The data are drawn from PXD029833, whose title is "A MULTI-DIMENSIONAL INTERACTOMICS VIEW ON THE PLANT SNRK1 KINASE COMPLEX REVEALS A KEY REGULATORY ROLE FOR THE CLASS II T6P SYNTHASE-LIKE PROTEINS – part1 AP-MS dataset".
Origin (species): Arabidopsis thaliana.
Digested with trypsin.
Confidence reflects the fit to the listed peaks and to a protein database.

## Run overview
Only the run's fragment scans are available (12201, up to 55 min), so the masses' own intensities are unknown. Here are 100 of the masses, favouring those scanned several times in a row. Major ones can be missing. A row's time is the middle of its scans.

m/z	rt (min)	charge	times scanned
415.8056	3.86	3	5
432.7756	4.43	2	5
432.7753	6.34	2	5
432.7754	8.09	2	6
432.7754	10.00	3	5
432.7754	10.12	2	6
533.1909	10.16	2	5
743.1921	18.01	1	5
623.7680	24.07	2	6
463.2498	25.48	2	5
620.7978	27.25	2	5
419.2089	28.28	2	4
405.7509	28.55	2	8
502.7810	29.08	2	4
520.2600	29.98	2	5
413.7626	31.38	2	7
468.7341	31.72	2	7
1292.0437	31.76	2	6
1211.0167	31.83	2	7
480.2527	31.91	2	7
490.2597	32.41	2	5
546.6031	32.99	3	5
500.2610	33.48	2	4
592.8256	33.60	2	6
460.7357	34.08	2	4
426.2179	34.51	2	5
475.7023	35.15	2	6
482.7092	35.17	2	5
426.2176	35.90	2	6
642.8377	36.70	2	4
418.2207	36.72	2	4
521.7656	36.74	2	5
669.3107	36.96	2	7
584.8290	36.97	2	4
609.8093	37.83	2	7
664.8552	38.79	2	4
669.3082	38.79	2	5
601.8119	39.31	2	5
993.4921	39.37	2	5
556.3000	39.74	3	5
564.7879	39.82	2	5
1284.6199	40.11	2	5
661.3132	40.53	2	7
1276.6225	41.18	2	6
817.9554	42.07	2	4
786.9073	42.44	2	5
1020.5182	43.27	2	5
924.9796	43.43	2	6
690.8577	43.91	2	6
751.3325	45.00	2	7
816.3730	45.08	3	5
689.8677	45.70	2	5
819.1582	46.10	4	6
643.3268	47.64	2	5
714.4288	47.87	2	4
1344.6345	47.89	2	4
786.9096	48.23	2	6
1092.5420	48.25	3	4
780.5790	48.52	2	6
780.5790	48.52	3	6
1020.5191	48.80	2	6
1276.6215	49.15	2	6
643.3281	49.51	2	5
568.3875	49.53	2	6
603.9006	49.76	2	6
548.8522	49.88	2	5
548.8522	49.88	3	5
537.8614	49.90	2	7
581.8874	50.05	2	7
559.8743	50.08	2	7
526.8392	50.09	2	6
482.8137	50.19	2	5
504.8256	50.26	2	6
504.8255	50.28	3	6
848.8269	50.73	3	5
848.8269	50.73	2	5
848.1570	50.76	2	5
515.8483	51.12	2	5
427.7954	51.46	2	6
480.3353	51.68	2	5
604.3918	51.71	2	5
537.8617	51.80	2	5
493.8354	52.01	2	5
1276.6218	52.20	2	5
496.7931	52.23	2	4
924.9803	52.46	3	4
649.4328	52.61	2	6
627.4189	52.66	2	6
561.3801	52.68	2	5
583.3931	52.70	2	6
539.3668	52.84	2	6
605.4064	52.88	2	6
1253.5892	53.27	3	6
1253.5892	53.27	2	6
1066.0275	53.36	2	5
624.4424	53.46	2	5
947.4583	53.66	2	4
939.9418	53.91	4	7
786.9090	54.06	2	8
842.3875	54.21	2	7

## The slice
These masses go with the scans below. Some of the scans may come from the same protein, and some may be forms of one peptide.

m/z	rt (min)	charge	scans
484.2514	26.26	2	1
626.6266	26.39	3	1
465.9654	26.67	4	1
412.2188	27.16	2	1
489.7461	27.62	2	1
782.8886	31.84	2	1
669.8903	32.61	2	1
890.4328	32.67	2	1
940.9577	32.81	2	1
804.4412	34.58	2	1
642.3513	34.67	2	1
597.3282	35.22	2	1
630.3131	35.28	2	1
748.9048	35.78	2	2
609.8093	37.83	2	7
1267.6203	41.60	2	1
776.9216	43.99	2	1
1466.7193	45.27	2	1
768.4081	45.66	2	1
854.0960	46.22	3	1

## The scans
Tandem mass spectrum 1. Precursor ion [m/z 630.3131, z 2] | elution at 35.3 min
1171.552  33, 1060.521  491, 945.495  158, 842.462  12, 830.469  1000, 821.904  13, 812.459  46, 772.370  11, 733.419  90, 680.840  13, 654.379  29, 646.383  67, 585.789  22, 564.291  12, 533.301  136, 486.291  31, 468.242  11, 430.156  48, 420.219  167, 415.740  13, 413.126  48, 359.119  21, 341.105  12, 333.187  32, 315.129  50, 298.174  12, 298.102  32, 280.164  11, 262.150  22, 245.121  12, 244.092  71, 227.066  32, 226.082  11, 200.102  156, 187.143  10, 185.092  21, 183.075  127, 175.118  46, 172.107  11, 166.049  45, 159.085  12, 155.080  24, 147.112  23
Best hit: AQDDPSLISASR
Assignment confidence: 99%
Could also be: none close
Fragment matches: a(2) 172.107; y(1) 175.118; b(2)-NH3 183.075; int. PS 185.092; b(2) 200.102; int. QD 244.092; y(2)-NH3 245.121; y(2) 262.150; int. PSL-H2O 280.164; b(3)-NH3 298.102; int. PSL 298.174; b(3) 315.129; y(3) 333.187; int. QDD 359.119; b(4)-NH3 413.126; y(8)(2+) 415.740; y(4) 420.219; b(4) 430.156; y(5) 533.301; y(11)-H2O(2+) 585.789; y(6) 646.383; y(7) 733.419; y(8)-H2O 812.459; y(8) 830.469; y(9) 945.495; y(10) 1060.521; y(11)-NH3 1171.552

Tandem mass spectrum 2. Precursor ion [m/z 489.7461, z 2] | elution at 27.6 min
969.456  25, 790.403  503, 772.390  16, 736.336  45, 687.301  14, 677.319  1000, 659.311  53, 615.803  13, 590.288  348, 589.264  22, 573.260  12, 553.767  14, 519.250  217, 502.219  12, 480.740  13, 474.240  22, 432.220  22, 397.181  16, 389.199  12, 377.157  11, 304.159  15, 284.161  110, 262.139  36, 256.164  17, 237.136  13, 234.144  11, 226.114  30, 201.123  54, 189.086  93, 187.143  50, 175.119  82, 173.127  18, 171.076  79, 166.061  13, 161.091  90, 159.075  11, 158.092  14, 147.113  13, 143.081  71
Best hit: STLSASQER
Assignment confidence: 99%
Could also be: none close
Fragment matches: y(1)-NH3 158.092; int. SA 159.075; a(2) 161.091; b(2)-H2O 171.076; int. LS-CO 173.127; y(1) 175.119; b(2) 189.086; int. LS 201.123; b(3)-H2O 284.161; y(2) 304.159; b(4) 389.199; y(3) 432.220; prec-H2O(2+) 480.740; y(4)-NH3 502.219; y(4) 519.250; y(5)-NH3 573.260; y(5) 590.288; y(6)-H2O 659.311; y(6) 677.319; y(7)-H2O 772.390; y(7) 790.403

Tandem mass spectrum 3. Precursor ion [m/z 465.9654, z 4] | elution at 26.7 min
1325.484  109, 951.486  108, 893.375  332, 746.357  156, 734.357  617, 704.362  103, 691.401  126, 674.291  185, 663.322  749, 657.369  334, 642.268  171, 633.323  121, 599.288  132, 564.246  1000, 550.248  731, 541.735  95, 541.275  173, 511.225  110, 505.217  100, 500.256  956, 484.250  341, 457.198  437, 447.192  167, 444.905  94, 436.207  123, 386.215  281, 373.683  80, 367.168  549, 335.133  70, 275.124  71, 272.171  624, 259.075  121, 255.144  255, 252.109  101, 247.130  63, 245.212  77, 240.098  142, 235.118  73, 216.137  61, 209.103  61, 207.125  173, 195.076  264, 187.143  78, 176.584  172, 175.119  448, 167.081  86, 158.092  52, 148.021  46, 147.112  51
Best hit: (pyro)-QQQHHHNPHAYNNPR
Assignment confidence: 99%
Could also be: none close
Fragment matches: y(1)-NH3 158.092; y(1) 175.119; int. PH-CO 207.125; int. HA 209.103; int. PH 235.118; b(2) 240.098; int. HH-CO 247.130; int. HN 252.109; y(2)-NH3 255.144; y(2) 272.171; int. HH 275.124; y(3) 386.215; y(7)(2+) 436.207; b(7)(2+) 447.192; y(4) 500.256; b(4) 505.217; b(9)(2+) 564.246; b(5) 642.268; y(5) 663.322; y(6) 734.357; b(7) 893.375

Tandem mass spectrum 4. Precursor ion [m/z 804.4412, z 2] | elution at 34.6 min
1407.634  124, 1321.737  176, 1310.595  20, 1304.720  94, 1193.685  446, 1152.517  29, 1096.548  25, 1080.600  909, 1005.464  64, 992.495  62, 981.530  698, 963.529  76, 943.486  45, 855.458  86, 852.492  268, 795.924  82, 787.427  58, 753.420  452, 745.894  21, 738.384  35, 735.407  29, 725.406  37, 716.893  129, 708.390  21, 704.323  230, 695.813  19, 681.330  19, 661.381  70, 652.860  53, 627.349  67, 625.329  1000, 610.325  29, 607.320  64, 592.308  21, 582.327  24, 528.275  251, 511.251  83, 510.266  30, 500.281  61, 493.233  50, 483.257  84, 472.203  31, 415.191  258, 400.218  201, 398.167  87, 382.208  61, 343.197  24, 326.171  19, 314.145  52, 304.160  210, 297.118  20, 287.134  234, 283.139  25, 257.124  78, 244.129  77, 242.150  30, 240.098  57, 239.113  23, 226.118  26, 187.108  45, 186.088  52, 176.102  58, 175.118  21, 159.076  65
Best hit: TGQQLVEVKPQGVN(-nh3)K
Assignment confidence: 75%
Could also be: other, probability 25%
Fragment matches: b(2) 159.076; int. GQ 186.088; y(2)-H2O 226.118; int. QL 242.150; y(2) 244.129; int. QQ 257.124; int. PQG 283.139; b(3) 287.134; int. GQQ 314.145; y(3)-NH3 326.171; y(3) 343.197; y(4)-H2O 382.208; b(4)-NH3 398.167; y(4) 400.218; b(4) 415.191; a(5) 500.281; b(5)-H2O 510.266; b(5)-NH3 511.251; b(5) 528.275; b(6)-NH3 610.325; y(6) 625.329; b(6) 627.349; y(12)-NH3(2+) 652.860; y(12)(2+) 661.381; y(13)-NH3(2+) 716.893; y(13)(2+) 725.406; b(7)-H2O 738.384; y(7) 753.420; prec-NH3(2+) 795.924; y(8) 852.492; b(8) 855.458; y(9)-H2O 963.529; y(9) 981.530; b(10) 1080.600; y(11) 1193.685; y(12)-NH3 1304.720; y(12) 1321.737

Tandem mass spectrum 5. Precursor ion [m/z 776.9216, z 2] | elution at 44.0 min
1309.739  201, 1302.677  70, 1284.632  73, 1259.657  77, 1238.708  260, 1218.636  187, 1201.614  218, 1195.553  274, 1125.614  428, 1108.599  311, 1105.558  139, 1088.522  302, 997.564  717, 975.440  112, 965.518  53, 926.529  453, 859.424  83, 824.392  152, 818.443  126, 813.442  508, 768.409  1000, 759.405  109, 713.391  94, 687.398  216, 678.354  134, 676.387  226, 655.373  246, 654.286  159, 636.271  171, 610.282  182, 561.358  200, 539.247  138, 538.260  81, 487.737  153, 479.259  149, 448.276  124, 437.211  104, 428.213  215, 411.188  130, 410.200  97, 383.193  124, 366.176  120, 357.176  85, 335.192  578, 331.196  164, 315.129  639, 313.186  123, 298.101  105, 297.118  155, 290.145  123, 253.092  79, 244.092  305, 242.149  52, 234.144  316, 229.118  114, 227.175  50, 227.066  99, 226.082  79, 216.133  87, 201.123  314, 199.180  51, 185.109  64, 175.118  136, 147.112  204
Best hit: QDALQALHDLITSK
Assignment confidence: 99%
Could also be: none close
Fragment matches: y(1) 147.112; int. LI-CO 199.180; int. DL-CO 201.123; y(2)-H2O 216.133; b(2)-H2O 226.082; b(2)-NH3 227.066; int. LI 227.175; int. DL 229.118; y(2) 234.144; int. LQ 242.149; b(2) 244.092; int. HD 253.092; b(3)-H2O 297.118; b(3)-NH3 298.101; int. ALQ 313.186; b(3) 315.129; y(3) 335.192; int. LHD 366.176; b(4)-H2O 410.200; b(4)-NH3 411.188; b(4) 428.213; int. ALHD 437.211; y(4) 448.276; int. LHDL 479.259; b(9)-H2O(2+) 487.737; b(5)-H2O 538.260; b(5)-NH3 539.247; y(5) 561.358; b(6)-NH3 610.282; y(12)(2+) 655.373; y(6) 676.387; prec-NH3(2+) 768.409; y(7) 813.442; y(8) 926.529; b(9)-NH3 975.440; y(9) 997.564; b(10)-NH3 1088.522; b(10) 1105.558; y(10)-NH3 1108.599; y(10) 1125.614; b(11)-NH3 1201.614; b(11) 1218.636; y(11) 1238.708; b(12)-NH3 1302.677; y(12) 1309.739

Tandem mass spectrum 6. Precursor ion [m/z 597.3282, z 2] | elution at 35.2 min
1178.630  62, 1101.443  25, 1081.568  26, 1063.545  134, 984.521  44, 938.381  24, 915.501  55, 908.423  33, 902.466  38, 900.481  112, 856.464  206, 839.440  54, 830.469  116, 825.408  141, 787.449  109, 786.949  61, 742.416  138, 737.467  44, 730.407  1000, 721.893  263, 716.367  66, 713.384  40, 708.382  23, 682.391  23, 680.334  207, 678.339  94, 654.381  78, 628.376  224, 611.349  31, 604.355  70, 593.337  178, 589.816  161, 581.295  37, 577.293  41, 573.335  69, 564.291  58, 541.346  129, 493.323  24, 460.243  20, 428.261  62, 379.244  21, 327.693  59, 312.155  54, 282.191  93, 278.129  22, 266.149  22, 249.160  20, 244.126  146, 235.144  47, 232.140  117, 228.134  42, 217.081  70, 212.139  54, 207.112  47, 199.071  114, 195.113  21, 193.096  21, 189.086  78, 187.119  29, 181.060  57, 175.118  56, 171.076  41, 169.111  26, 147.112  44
Best hit: no confident match

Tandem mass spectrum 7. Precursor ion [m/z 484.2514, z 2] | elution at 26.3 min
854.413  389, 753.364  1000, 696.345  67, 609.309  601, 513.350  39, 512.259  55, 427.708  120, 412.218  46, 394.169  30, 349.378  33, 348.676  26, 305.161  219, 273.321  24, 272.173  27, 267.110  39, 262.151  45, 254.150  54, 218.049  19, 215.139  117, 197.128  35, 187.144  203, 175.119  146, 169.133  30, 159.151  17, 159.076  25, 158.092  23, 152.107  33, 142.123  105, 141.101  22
Best hit: LTGSPAHER
Assignment confidence: 99%
Could also be: none close
Fragment matches: y(1)-NH3 158.092; int. TG 159.076; y(1) 175.119; a(2) 187.144; b(2)-H2O 197.128; b(2) 215.139; b(3)-H2O 254.150; int. HE 267.110; y(5)(2+) 305.161; y(6)(2+) 348.676; y(8)(2+) 427.708; y(4) 512.259; y(5) 609.309; y(6) 696.345; y(7) 753.364; y(8) 854.413

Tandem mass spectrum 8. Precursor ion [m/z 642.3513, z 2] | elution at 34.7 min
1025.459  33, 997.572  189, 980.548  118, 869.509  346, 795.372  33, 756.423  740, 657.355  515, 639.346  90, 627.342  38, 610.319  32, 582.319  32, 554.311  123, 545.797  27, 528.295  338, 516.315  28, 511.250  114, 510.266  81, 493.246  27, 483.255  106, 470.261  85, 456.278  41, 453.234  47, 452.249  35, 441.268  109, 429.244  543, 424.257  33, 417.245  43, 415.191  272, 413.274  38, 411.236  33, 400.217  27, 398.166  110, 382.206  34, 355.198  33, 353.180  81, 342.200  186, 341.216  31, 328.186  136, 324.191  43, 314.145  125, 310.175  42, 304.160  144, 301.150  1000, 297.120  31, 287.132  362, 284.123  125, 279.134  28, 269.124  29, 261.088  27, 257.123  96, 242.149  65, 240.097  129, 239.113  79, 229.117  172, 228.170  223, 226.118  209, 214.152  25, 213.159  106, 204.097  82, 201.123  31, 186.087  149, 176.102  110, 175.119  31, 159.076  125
Best hit: TGQQLVEVKPQG
Assignment confidence: 99%
Could also be: none close
Fragment matches: b(2) 159.076; y(2)-H2O 186.087; int. VE-CO 201.123; y(2) 204.097; int. LV 213.159; int. QL-CO 214.152; int. PQ 226.118; int. VK 228.170; int. VE 229.117; int. QL 242.149; int. QQ 257.123; b(3)-H2O 269.124; y(3)-NH3 284.123; b(3) 287.132; y(3) 301.150; int. VEV-H2O 310.175; int. GQQ 314.145; int. LVE-H2O 324.191; int. VEV 328.186; int. QLV 341.216; int. LVE 342.200; b(4)-NH3 398.166; y(4)-H2O 411.236; b(4) 415.191; y(4) 429.244; int. LVEV 441.268; int. VEVK 456.278; int. QLVE 470.261; b(5)-H2O 510.266; b(5)-NH3 511.250; y(10)-H2O(2+) 554.311; b(6)-NH3 610.319; b(6) 627.342; y(6)-H2O 639.346; y(6) 657.355; y(7) 756.423; y(8) 869.509; y(9)-NH3 980.548; y(9) 997.572

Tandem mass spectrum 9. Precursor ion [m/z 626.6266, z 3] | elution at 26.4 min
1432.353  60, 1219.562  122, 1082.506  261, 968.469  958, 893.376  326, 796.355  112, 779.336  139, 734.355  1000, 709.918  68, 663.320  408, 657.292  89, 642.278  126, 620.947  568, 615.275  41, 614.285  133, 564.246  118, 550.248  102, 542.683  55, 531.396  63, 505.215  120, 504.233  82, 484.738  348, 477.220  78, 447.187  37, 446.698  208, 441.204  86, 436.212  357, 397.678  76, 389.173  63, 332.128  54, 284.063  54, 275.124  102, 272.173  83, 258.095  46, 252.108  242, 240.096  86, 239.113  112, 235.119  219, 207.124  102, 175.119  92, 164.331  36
Relative to scan 3, the neutral mass is about 17.03 Da heavier. The peaks in common include scan 3's y(1), y(2), y(5), y(6) and y(7)(2+).
Best hit: QQQHHHNPHAYNNPR
Assignment confidence: 99%
Could also be: none close
Fragment matches: y(1) 175.119; int. PH-CO 207.124; int. PH 235.119; b(2)-H2O 239.113; b(2)-NH3 240.096; int. HN 252.108; y(2) 272.173; int. HH 275.124; y(7)(2+) 436.212; b(7)-H2O(2+) 446.698; b(7)-NH3(2+) 447.187; y(8)(2+) 484.738; b(8)(2+) 504.233; b(4)-NH3 505.215; b(9)-NH3(2+) 564.246; prec-NH3(3+) 620.947; b(5)-NH3 642.278; y(5) 663.320; y(6) 734.355; b(6)-NH3 779.336; b(6) 796.355; b(7)-NH3 893.376; y(8) 968.469; y(9) 1082.506; y(10) 1219.562

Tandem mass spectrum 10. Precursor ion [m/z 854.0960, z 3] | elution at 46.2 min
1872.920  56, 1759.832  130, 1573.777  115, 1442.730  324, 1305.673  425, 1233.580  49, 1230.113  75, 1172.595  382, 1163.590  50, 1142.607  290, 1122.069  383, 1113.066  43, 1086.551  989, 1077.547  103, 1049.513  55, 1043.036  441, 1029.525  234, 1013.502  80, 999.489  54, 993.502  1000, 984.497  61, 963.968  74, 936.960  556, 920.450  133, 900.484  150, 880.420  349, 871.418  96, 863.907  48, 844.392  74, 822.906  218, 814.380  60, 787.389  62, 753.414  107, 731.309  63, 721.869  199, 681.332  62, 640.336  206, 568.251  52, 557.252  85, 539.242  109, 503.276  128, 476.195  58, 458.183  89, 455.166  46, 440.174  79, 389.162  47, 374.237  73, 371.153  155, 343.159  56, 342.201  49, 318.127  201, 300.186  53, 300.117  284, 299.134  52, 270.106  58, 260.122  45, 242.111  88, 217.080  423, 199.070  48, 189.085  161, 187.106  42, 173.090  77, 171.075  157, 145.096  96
Best hit: TDTASVLLDAMHYIEFLHEQVK
Assignment confidence: 99%
Could also be: none close
Fragment matches: int. TA-CO 145.096; int. TA 173.090; int. SV 187.106; a(2) 189.085; b(2)-H2O 199.070; b(2) 217.080; int. TAS-H2O 242.111; int. TAS 260.122; b(3)-H2O 300.117; b(3) 318.127; int. LLD 342.201; b(4)-H2O 371.153; y(3) 374.237; b(4) 389.162; int. DAMH 455.166; b(5)-H2O 458.183; b(5) 476.195; y(4) 503.276; b(6)-H2O 557.252; y(5) 640.336; y(11)(2+) 721.869; y(6) 753.414; y(12)(2+) 787.389; y(13)(2+) 822.906; y(14)-H2O(2+) 871.418; y(14)(2+) 880.420; y(7) 900.484; y(15)(2+) 936.960; y(16)-H2O(2+) 984.497; y(16)(2+) 993.502; y(8) 1029.525; y(17)(2+) 1043.036; y(18)-H2O(2+) 1077.547; y(18)(2+) 1086.551; y(19)-H2O(2+) 1113.066; y(19)(2+) 1122.069; y(9) 1142.607; y(20)-H2O(2+) 1163.590; y(20)(2+) 1172.595; y(21)(2+) 1230.113; y(10) 1305.673; y(11) 1442.730; y(12) 1573.777; y(14) 1759.832; y(15) 1872.920

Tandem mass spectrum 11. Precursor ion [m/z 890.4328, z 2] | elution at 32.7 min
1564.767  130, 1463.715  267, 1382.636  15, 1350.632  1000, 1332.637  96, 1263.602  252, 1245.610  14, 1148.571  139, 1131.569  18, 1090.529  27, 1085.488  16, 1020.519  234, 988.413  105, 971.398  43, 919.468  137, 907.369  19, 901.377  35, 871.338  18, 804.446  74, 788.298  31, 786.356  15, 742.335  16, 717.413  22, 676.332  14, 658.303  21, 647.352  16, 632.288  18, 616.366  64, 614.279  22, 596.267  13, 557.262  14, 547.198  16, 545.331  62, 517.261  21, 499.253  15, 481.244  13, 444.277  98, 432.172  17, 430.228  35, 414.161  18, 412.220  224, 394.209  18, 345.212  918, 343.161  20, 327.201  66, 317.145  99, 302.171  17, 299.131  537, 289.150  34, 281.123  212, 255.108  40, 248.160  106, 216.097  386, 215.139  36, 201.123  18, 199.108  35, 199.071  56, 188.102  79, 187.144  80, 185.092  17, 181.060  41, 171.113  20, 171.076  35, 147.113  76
Best hit: NTTISDQTDSTATVPTK
Assignment confidence: 99%
Could also be: none close
Fragment matches: y(1) 147.113; int. PT-CO 171.113; int. TI-CO 187.144; a(2) 188.102; b(2)-NH3 199.071; int. PT 199.108; int. IS 201.123; int. TI 215.139; b(2) 216.097; y(2) 248.160; a(3) 289.150; b(3)-H2O 299.131; int. TIS 302.171; b(3) 317.145; y(3)-H2O 327.201; y(3) 345.212; y(8)-NH3(2+) 394.209; b(4)-H2O 412.220; b(4) 430.228; int. SDQT 432.172; y(4) 444.277; b(5)-H2O 499.253; b(5) 517.261; y(5) 545.331; b(6)-H2O 614.279; y(6) 616.366; b(6) 632.288; y(7) 717.413; b(7)-H2O 742.335; y(8) 804.446; y(9) 919.468; y(10) 1020.519; y(11) 1148.571; y(12) 1263.602; y(13)-H2O 1332.637; y(13) 1350.632; y(14) 1463.715; y(15) 1564.767

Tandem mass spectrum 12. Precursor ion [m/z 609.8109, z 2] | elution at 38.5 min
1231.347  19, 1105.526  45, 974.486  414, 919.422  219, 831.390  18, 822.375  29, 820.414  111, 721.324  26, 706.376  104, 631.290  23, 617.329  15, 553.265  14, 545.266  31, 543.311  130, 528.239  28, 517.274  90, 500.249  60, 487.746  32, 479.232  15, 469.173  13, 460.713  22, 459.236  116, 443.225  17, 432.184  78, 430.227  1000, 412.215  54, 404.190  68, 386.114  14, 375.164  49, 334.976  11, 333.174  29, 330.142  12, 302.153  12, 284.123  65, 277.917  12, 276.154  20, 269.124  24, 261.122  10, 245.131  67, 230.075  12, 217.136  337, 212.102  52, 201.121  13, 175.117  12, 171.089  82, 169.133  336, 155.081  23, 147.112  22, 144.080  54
Best hit: IMGPNYIPGEK
Assignment confidence: 99%
Could also be: none close
Fragment matches: y(1) 147.112; int. GP 155.081; int. PN 212.102; a(2) 217.136; b(2) 245.131; int. GPN 269.124; y(2) 276.154; int. PGE 284.123; b(3) 302.153; y(3) 333.174; int. PNY 375.164; y(4)-H2O 412.215; y(4) 430.227; int. GPNY 432.184; y(8)(2+) 459.236; y(9)-NH3(2+) 479.232; y(9)(2+) 487.746; y(5) 543.311; y(10)(2+) 553.265; y(6) 706.376; y(7) 820.414; y(9) 974.486; y(10) 1105.526

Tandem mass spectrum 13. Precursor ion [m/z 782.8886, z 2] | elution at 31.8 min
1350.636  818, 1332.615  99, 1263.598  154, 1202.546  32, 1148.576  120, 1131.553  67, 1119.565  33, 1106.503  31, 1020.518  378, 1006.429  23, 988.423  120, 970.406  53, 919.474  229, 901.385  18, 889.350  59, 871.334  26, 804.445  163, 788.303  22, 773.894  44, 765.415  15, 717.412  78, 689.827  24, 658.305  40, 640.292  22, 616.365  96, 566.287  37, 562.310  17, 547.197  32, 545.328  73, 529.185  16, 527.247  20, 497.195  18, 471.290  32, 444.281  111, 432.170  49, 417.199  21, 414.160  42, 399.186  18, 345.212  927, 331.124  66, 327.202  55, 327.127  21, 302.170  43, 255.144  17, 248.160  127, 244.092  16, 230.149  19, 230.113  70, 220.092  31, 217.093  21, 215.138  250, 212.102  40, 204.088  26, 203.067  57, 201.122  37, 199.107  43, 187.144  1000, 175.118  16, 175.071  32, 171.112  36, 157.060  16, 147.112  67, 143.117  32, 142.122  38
Against scan 11, this peptide measures about 215.09 Da lighter. Recurring here: scan 11's y(6), y(7), y(8), y(9), y(10), y(11), y(12) and y(13). Moved by the same mass: that scan's b(4) to 215.138 (b(2) here), b(5) to 302.170 (b(3) here), b(6) to 417.199 (b(4) here).
Best hit: TISDQTDSTATVPTK
Assignment confidence: 99%
Could also be: none close
Fragment matches: y(1) 147.112; int. PT-CO 171.112; int. SD-CO 175.071; a(2) 187.144; int. PT 199.107; int. IS 201.122; int. SD 203.067; int. QT-H2O 212.102; b(2) 215.138; int. QT 230.113; y(2)-H2O 230.149; int. DQ 244.092; y(2) 248.160; b(3) 302.170; y(3)-H2O 327.202; int. SDQ 331.124; y(3) 345.212; b(4)-H2O 399.186; b(4) 417.199; int. SDQT 432.170; y(4) 444.281; b(5)-H2O 527.247; y(5) 545.328; y(6) 616.365; y(7) 717.412; y(8) 804.445; y(9) 919.474; y(10) 1020.518; y(11)-NH3 1131.553; y(11) 1148.576; b(12)-H2O 1202.546; y(12) 1263.598; y(13)-H2O 1332.615; y(13) 1350.636

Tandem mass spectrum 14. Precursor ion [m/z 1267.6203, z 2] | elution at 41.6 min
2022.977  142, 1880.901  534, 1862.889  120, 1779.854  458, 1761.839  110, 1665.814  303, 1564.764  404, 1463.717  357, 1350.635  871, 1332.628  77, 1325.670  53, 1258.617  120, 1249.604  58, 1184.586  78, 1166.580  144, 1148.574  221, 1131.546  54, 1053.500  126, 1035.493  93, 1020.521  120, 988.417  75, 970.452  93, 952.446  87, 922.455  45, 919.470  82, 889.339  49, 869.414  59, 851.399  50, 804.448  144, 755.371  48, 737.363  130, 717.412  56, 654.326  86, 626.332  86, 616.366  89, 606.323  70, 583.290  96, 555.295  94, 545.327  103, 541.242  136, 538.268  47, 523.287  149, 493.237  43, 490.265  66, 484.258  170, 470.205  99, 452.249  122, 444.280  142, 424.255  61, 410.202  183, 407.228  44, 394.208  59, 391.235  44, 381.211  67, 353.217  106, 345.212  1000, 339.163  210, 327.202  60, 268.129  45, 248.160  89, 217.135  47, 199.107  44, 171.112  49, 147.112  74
Relative to scan 11, the neutral mass is about 754.37 Da heavier. The peaks in common include scan 11's y(7), y(8), y(9), y(10), y(11), y(13), y(14) and y(15). Moved by the same mass: scan 11's b(4) to 1184.586 (b(12) here).
Best hit: MLD(-h2o)GLAATNTTISDQTDSTATVPTK
Assignment confidence: 85%
Could also be: other, probability 15%
Fragment matches: y(1) 147.112; int. GL 171.112; int. PT 199.107; a(2) 217.135; y(2) 248.160; int. LD(-h2o)G 268.129; y(3)-H2O 327.202; int. D(-h2o)GLA 339.163; y(3) 345.212; int. LD(-h2o)GL 381.211; y(4) 444.280; y(5) 545.327; a(6) 555.295; b(6) 583.290; y(6) 616.366; a(7) 626.332; b(7) 654.326; y(7) 717.412; b(8)-H2O 737.363; b(8) 755.371; y(8) 804.448; b(9)-H2O 851.399; b(9) 869.414; y(9) 919.470; b(10)-H2O 952.446; y(10) 1020.521; b(11)-H2O 1053.500; y(11)-NH3 1131.546; y(11) 1148.574; b(12)-H2O 1166.580; b(12) 1184.586; prec-H2O(2+) 1258.617; y(13)-H2O 1332.628; y(13) 1350.635; y(14) 1463.717; y(15) 1564.764; y(16) 1665.814; y(17)-H2O 1761.839; y(17) 1779.854; y(18)-H2O 1862.889; y(18) 1880.901; y(20) 2022.977

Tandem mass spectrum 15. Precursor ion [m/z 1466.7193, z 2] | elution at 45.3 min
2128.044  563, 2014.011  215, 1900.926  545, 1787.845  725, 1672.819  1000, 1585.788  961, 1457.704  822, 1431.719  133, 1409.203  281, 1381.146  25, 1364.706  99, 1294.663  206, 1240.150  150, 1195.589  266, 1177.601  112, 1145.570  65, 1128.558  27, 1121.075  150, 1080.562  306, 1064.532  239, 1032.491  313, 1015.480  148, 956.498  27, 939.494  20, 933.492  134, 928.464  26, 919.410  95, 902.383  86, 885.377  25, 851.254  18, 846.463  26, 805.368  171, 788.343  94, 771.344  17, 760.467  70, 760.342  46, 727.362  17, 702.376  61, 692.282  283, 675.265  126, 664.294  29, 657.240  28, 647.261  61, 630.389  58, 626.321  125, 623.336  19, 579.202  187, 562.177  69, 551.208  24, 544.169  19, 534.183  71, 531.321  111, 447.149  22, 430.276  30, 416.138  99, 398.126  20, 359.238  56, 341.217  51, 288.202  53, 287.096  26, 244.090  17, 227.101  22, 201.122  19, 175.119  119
Best hit: DGNEYLINLIDSPGHVDFSSEVTAALR
Assignment confidence: 99%
Could also be: none close
Fragment matches: y(1) 175.119; int. VT 201.122; int. NE 244.090; b(3) 287.096; y(2) 288.202; int. LIN 341.217; y(3) 359.238; b(4)-H2O 398.126; b(4) 416.138; y(4) 430.276; y(5) 531.321; a(5) 551.208; b(5)-NH3 562.177; b(5) 579.202; y(6) 630.389; a(6) 664.294; b(6)-NH3 675.265; b(6) 692.282; b(7)-NH3 788.343; b(7) 805.368; y(8) 846.463; b(8)-NH3 902.383; b(8) 919.410; y(9) 933.492; b(9) 1032.491; y(20)(2+) 1064.532; y(10) 1080.562; y(21)(2+) 1121.075; b(10)-NH3 1128.558; b(10) 1145.570; y(22)(2+) 1177.601; y(11) 1195.589; y(12) 1294.663; y(26)(2+) 1409.203; y(13) 1431.719; prec-H2O(2+) 1457.704; y(15) 1585.788; y(16) 1672.819; y(17) 1787.845; y(18) 1900.926; y(19) 2014.011; y(20) 2128.044

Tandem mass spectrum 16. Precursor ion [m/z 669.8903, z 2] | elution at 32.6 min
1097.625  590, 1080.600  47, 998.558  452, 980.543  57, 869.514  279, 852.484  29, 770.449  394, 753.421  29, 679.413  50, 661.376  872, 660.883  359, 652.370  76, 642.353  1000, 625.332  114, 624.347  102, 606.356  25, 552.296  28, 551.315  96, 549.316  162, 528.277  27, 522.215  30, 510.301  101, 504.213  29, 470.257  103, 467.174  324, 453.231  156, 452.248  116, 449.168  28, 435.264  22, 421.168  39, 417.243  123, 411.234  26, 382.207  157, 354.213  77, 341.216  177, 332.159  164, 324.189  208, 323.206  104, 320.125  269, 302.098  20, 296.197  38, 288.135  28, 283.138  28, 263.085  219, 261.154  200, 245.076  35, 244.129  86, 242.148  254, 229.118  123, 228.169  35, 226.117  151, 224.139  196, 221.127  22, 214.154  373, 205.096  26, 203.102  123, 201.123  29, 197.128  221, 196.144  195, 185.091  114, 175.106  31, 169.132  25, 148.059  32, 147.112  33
Best hit: QLVEVKPQGVNK
Assignment confidence: 99%
Could also be: none close
Fragment matches: y(1) 147.112; int. VE-CO 201.123; a(2) 214.154; b(2)-H2O 224.139; int. PQ 226.117; int. VK 228.169; int. VE 229.118; b(2) 242.148; y(2)-NH3 244.129; y(2) 261.154; int. PQG 283.138; b(3)-H2O 323.206; b(3)-NH3 324.189; b(3) 341.216; int. KPQ 354.213; int. PQGV 382.207; int. KPQG 411.234; y(4) 417.243; y(8)(2+) 435.264; b(4)-H2O 452.248; b(4)-NH3 453.231; b(4) 470.257; y(5)-NH3 528.277; y(10)(2+) 549.316; b(5)-H2O 551.315; b(5)-NH3 552.296; y(6)-NH3 625.332; y(6) 642.353; prec-H2O(2+) 660.883; prec-NH3(2+) 661.376; b(6)-H2O 679.413; y(7)-NH3 753.421; y(7) 770.449; y(8)-NH3 852.484; y(8) 869.514; y(9)-H2O 980.543; y(9) 998.558; y(10)-NH3 1080.600; y(10) 1097.625

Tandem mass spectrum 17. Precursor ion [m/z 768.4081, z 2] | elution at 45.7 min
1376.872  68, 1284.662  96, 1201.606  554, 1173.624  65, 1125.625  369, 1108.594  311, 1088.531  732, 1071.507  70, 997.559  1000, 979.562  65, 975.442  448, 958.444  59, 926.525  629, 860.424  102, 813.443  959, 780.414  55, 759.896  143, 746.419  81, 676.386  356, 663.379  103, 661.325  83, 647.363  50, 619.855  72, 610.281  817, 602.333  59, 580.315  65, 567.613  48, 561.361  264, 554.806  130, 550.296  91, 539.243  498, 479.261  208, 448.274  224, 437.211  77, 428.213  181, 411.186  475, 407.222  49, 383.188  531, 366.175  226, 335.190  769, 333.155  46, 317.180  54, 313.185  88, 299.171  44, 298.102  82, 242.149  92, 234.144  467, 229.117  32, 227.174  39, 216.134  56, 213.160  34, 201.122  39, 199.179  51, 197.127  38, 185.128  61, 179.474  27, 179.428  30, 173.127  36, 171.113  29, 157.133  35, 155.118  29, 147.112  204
Relative to scan 5, this peptide measures about 17.03 Da lighter. Recurring here: scan 5's y(3), y(4), y(5), y(6), y(7), y(8), y(9) and y(10). Moved by the same mass: that scan's b(3) to 298.102, b(4) to 411.186, b(10) to 1088.531, b(11) to 1201.606.
Best hit: (pyro)-QDALQALHDLITSK
Assignment confidence: 99%
Could also be: none close
Fragment matches: y(1) 147.112; int. AL-CO 157.133; int. AL 185.128; int. LI-CO 199.179; int. DL-CO 201.122; y(2)-H2O 216.134; int. LI 227.174; int. DL 229.117; y(2) 234.144; int. LQ 242.149; b(3) 298.102; int. ALQ 313.185; y(3)-H2O 317.180; y(3) 335.190; int. LHD 366.175; a(4) 383.188; y(7)(2+) 407.222; b(4) 411.186; int. DALQ 428.213; int. ALHD 437.211; y(4) 448.274; int. LHDL 479.261; b(5) 539.243; y(10)-NH3(2+) 554.806; y(5) 561.361; b(6) 610.281; y(11)(2+) 619.855; y(6) 676.386; prec-NH3(2+) 759.896; y(7) 813.443; b(8) 860.424; y(8) 926.525; b(9) 975.442; y(9)-H2O 979.562; y(9) 997.559; b(10)-NH3 1071.507; b(10) 1088.531; y(10)-NH3 1108.594; y(10) 1125.625; a(11) 1173.624; b(11) 1201.606; b(12)-H2O 1284.662

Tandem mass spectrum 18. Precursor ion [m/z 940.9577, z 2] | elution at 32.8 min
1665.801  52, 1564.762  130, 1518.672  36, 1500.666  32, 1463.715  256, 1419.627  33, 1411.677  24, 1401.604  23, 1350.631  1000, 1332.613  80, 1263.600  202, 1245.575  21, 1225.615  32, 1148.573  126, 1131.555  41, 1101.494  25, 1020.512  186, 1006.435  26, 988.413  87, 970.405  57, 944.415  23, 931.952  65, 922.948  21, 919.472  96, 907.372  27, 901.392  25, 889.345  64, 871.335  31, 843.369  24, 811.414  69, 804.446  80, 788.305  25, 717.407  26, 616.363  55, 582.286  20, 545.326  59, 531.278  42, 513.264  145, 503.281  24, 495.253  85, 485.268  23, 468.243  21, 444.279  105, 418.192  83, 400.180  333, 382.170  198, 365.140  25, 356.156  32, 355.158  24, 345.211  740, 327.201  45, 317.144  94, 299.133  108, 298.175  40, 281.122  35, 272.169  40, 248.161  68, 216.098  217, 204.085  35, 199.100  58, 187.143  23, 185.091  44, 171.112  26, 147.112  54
Compared with scan 11, this peptide measures about 101.05 Da heavier. Shared peaks include that scan's y(8), y(9), y(10), y(11), y(12), y(13), y(14) and y(15). Shifted by that mass: scan 11's b(2) to 317.144 (b(3) here), b(3) to 418.192 (b(4) here), b(4) to 531.278 (b(5) here).
Best hit: TNTTISDQTDSTATVPTK
Assignment confidence: 99%
Could also be: none close
Fragment matches: y(1) 147.112; b(2) 216.098; y(2) 248.161; int. TVP 298.175; b(3)-H2O 299.133; b(3) 317.144; y(3)-H2O 327.201; y(3) 345.211; b(4)-H2O 400.180; b(4) 418.192; y(4) 444.279; a(5) 503.281; b(5)-H2O 513.264; b(5) 531.278; y(5) 545.326; y(6) 616.363; y(7) 717.407; y(8) 804.446; y(9) 919.472; prec-H2O(2+) 931.952; y(10) 1020.512; y(11)-NH3 1131.555; y(11) 1148.573; y(12) 1263.600; y(13)-H2O 1332.613; y(13) 1350.631; b(14)-H2O 1419.627; y(14) 1463.715; b(15)-H2O 1518.672; y(15) 1564.762; y(16) 1665.801

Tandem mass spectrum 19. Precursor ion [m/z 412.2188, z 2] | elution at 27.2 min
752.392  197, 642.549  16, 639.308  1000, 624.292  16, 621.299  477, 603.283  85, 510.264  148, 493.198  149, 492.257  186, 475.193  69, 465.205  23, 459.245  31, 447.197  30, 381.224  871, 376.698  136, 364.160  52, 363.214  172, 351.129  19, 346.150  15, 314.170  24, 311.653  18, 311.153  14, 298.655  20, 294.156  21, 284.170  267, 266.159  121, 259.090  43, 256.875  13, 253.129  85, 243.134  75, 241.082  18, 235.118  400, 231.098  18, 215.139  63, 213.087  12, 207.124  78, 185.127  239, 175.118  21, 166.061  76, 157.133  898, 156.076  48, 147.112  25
Best hit: ALEEPHK
Assignment confidence: 99%
Could also be: none close
Fragment matches: y(1) 147.112; a(2) 157.133; b(2) 185.127; int. PH-CO 207.124; int. LE-CO 215.139; int. EE-CO 231.098; int. PH 235.118; int. EE-H2O 241.082; int. LE 243.134; int. EE 259.090; y(2)-H2O 266.159; y(2) 284.170; y(5)-H2O(2+) 311.153; b(3) 314.170; int. EPH-H2O 346.150; y(3)-H2O 363.214; int. EPH 364.160; y(6)(2+) 376.698; y(3) 381.224; y(4)-H2O 492.257; int. EEPH 493.198; y(4) 510.264; y(5)-H2O 621.299; y(5) 639.308; y(6) 752.392

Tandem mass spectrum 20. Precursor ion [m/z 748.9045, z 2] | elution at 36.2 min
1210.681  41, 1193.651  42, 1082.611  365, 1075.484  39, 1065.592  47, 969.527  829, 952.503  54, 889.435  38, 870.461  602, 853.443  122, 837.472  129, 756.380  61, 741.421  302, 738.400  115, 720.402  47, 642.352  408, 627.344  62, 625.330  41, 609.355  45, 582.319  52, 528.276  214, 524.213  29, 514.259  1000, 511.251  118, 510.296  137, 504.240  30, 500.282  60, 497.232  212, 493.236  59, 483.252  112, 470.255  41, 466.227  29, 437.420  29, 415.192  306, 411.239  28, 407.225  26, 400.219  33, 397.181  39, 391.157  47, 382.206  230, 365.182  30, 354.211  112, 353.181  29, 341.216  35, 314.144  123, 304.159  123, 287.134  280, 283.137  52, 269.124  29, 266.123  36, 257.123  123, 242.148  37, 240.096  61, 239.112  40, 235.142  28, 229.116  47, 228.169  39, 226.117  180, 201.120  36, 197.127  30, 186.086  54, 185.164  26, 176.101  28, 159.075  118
Relative to scan 8, the neutral mass is about 213.11 Da heavier. Shared peaks include scan 8's b(2), b(3), b(4) and b(6). Shifted by that mass: that scan's y(3) to 514.259 (y(5) here), y(4) to 642.352 (y(6) here), y(6) to 870.461 (y(8) here), y(7) to 969.527 (y(9) here), y(8) to 1082.611 (y(10) here).
Best hit: TGQQLVEVKPQGVN
Assignment confidence: 99%
Could also be: none close
Fragment matches: b(2) 159.075; int. GQ 186.086; int. PQ 226.117; int. VK 228.169; int. VE 229.116; int. QL 242.148; int. QQ 257.123; b(3)-H2O 269.124; int. PQG 283.137; b(3) 287.134; int. GQQ 314.144; int. QLV 341.216; int. KPQ 354.211; int. PQGV 382.206; b(4)-H2O 397.181; b(4) 415.192; int. QLVE 470.255; y(5)-NH3 497.232; a(5) 500.282; b(5)-NH3 511.251; y(5) 514.259; b(5) 528.276; y(6)-NH3 625.330; b(6) 627.344; y(6) 642.352; y(7) 741.421; b(7) 756.380; y(8)-NH3 853.443; y(8) 870.461; y(9)-NH3 952.503; y(9) 969.527; y(10)-NH3 1065.592; y(10) 1082.611; y(11)-NH3 1193.651; y(11) 1210.681

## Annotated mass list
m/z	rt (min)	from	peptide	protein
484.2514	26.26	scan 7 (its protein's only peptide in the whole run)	LTGSPAHER	VQ9 (rests on one peptide)
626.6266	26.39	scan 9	QQQHHHNPHAYNNPR	UBA2A
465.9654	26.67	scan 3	(pyro)-QQQHHHNPHAYNNPR	UBA2A
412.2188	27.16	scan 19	ALEEPHK	UBA2A (or a close relative)
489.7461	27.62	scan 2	STLSASQER	Uncharacterized protein (A0A178VWY9)
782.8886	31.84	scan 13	TISDQTDSTATVPTK	TPS5
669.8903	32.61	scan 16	QLVEVKPQGVNK	TPS5
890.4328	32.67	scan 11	NTTISDQTDSTATVPTK	TPS5
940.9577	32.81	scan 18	TNTTISDQTDSTATVPTK	TPS5
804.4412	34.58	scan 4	TGQQLVEVKPQGVN(-nh3)K (uncertain)	TPS5, if the peptide is right
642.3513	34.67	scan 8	TGQQLVEVKPQG	TPS5
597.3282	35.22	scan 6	unknown	-
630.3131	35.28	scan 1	AQDDPSLISASR	GIP1L
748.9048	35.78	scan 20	TGQQLVEVKPQGVN	TPS5
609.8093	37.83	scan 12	IMGPNYIPGEK	LOS1
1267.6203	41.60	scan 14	MLD(-h2o)GLAATNTTISDQTDSTATVPTK	TPS5
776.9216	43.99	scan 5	QDALQALHDLITSK	TIF3A1
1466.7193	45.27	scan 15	DGNEYLINLIDSPGHVDFSSEVTAALR	LOS1
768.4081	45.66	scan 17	(pyro)-QDALQALHDLITSK	TIF3A1
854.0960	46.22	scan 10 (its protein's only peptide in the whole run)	TDTASVLLDAMHYIEFLHEQVK	BHLH153 (rests on one peptide)

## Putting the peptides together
- Scans 3, 9 and 19: 2 peptides of UBP1-associated protein 2A (UBA2A, Q9LES2). These scans cover residues 302-308 and 329-343 of its 478 residues. 1 of the peptides could also come from a close relative.
- Scans 8, 11, 13, 14, 16, 18 and 20: 7 peptides of Alpha,alpha-trehalose-phosphate synthase [UDP-forming] 5 (TPS5, O23617). These scans cover residues 744-758 and 835-859 of its 862 residues. Scan 4 may belong here too.
- Scans 12 and 15: 2 peptides of Elongation factor 2 (LOS1, Q9ASR1). These scans cover residues 94-120 and 411-421 of its 843 residues.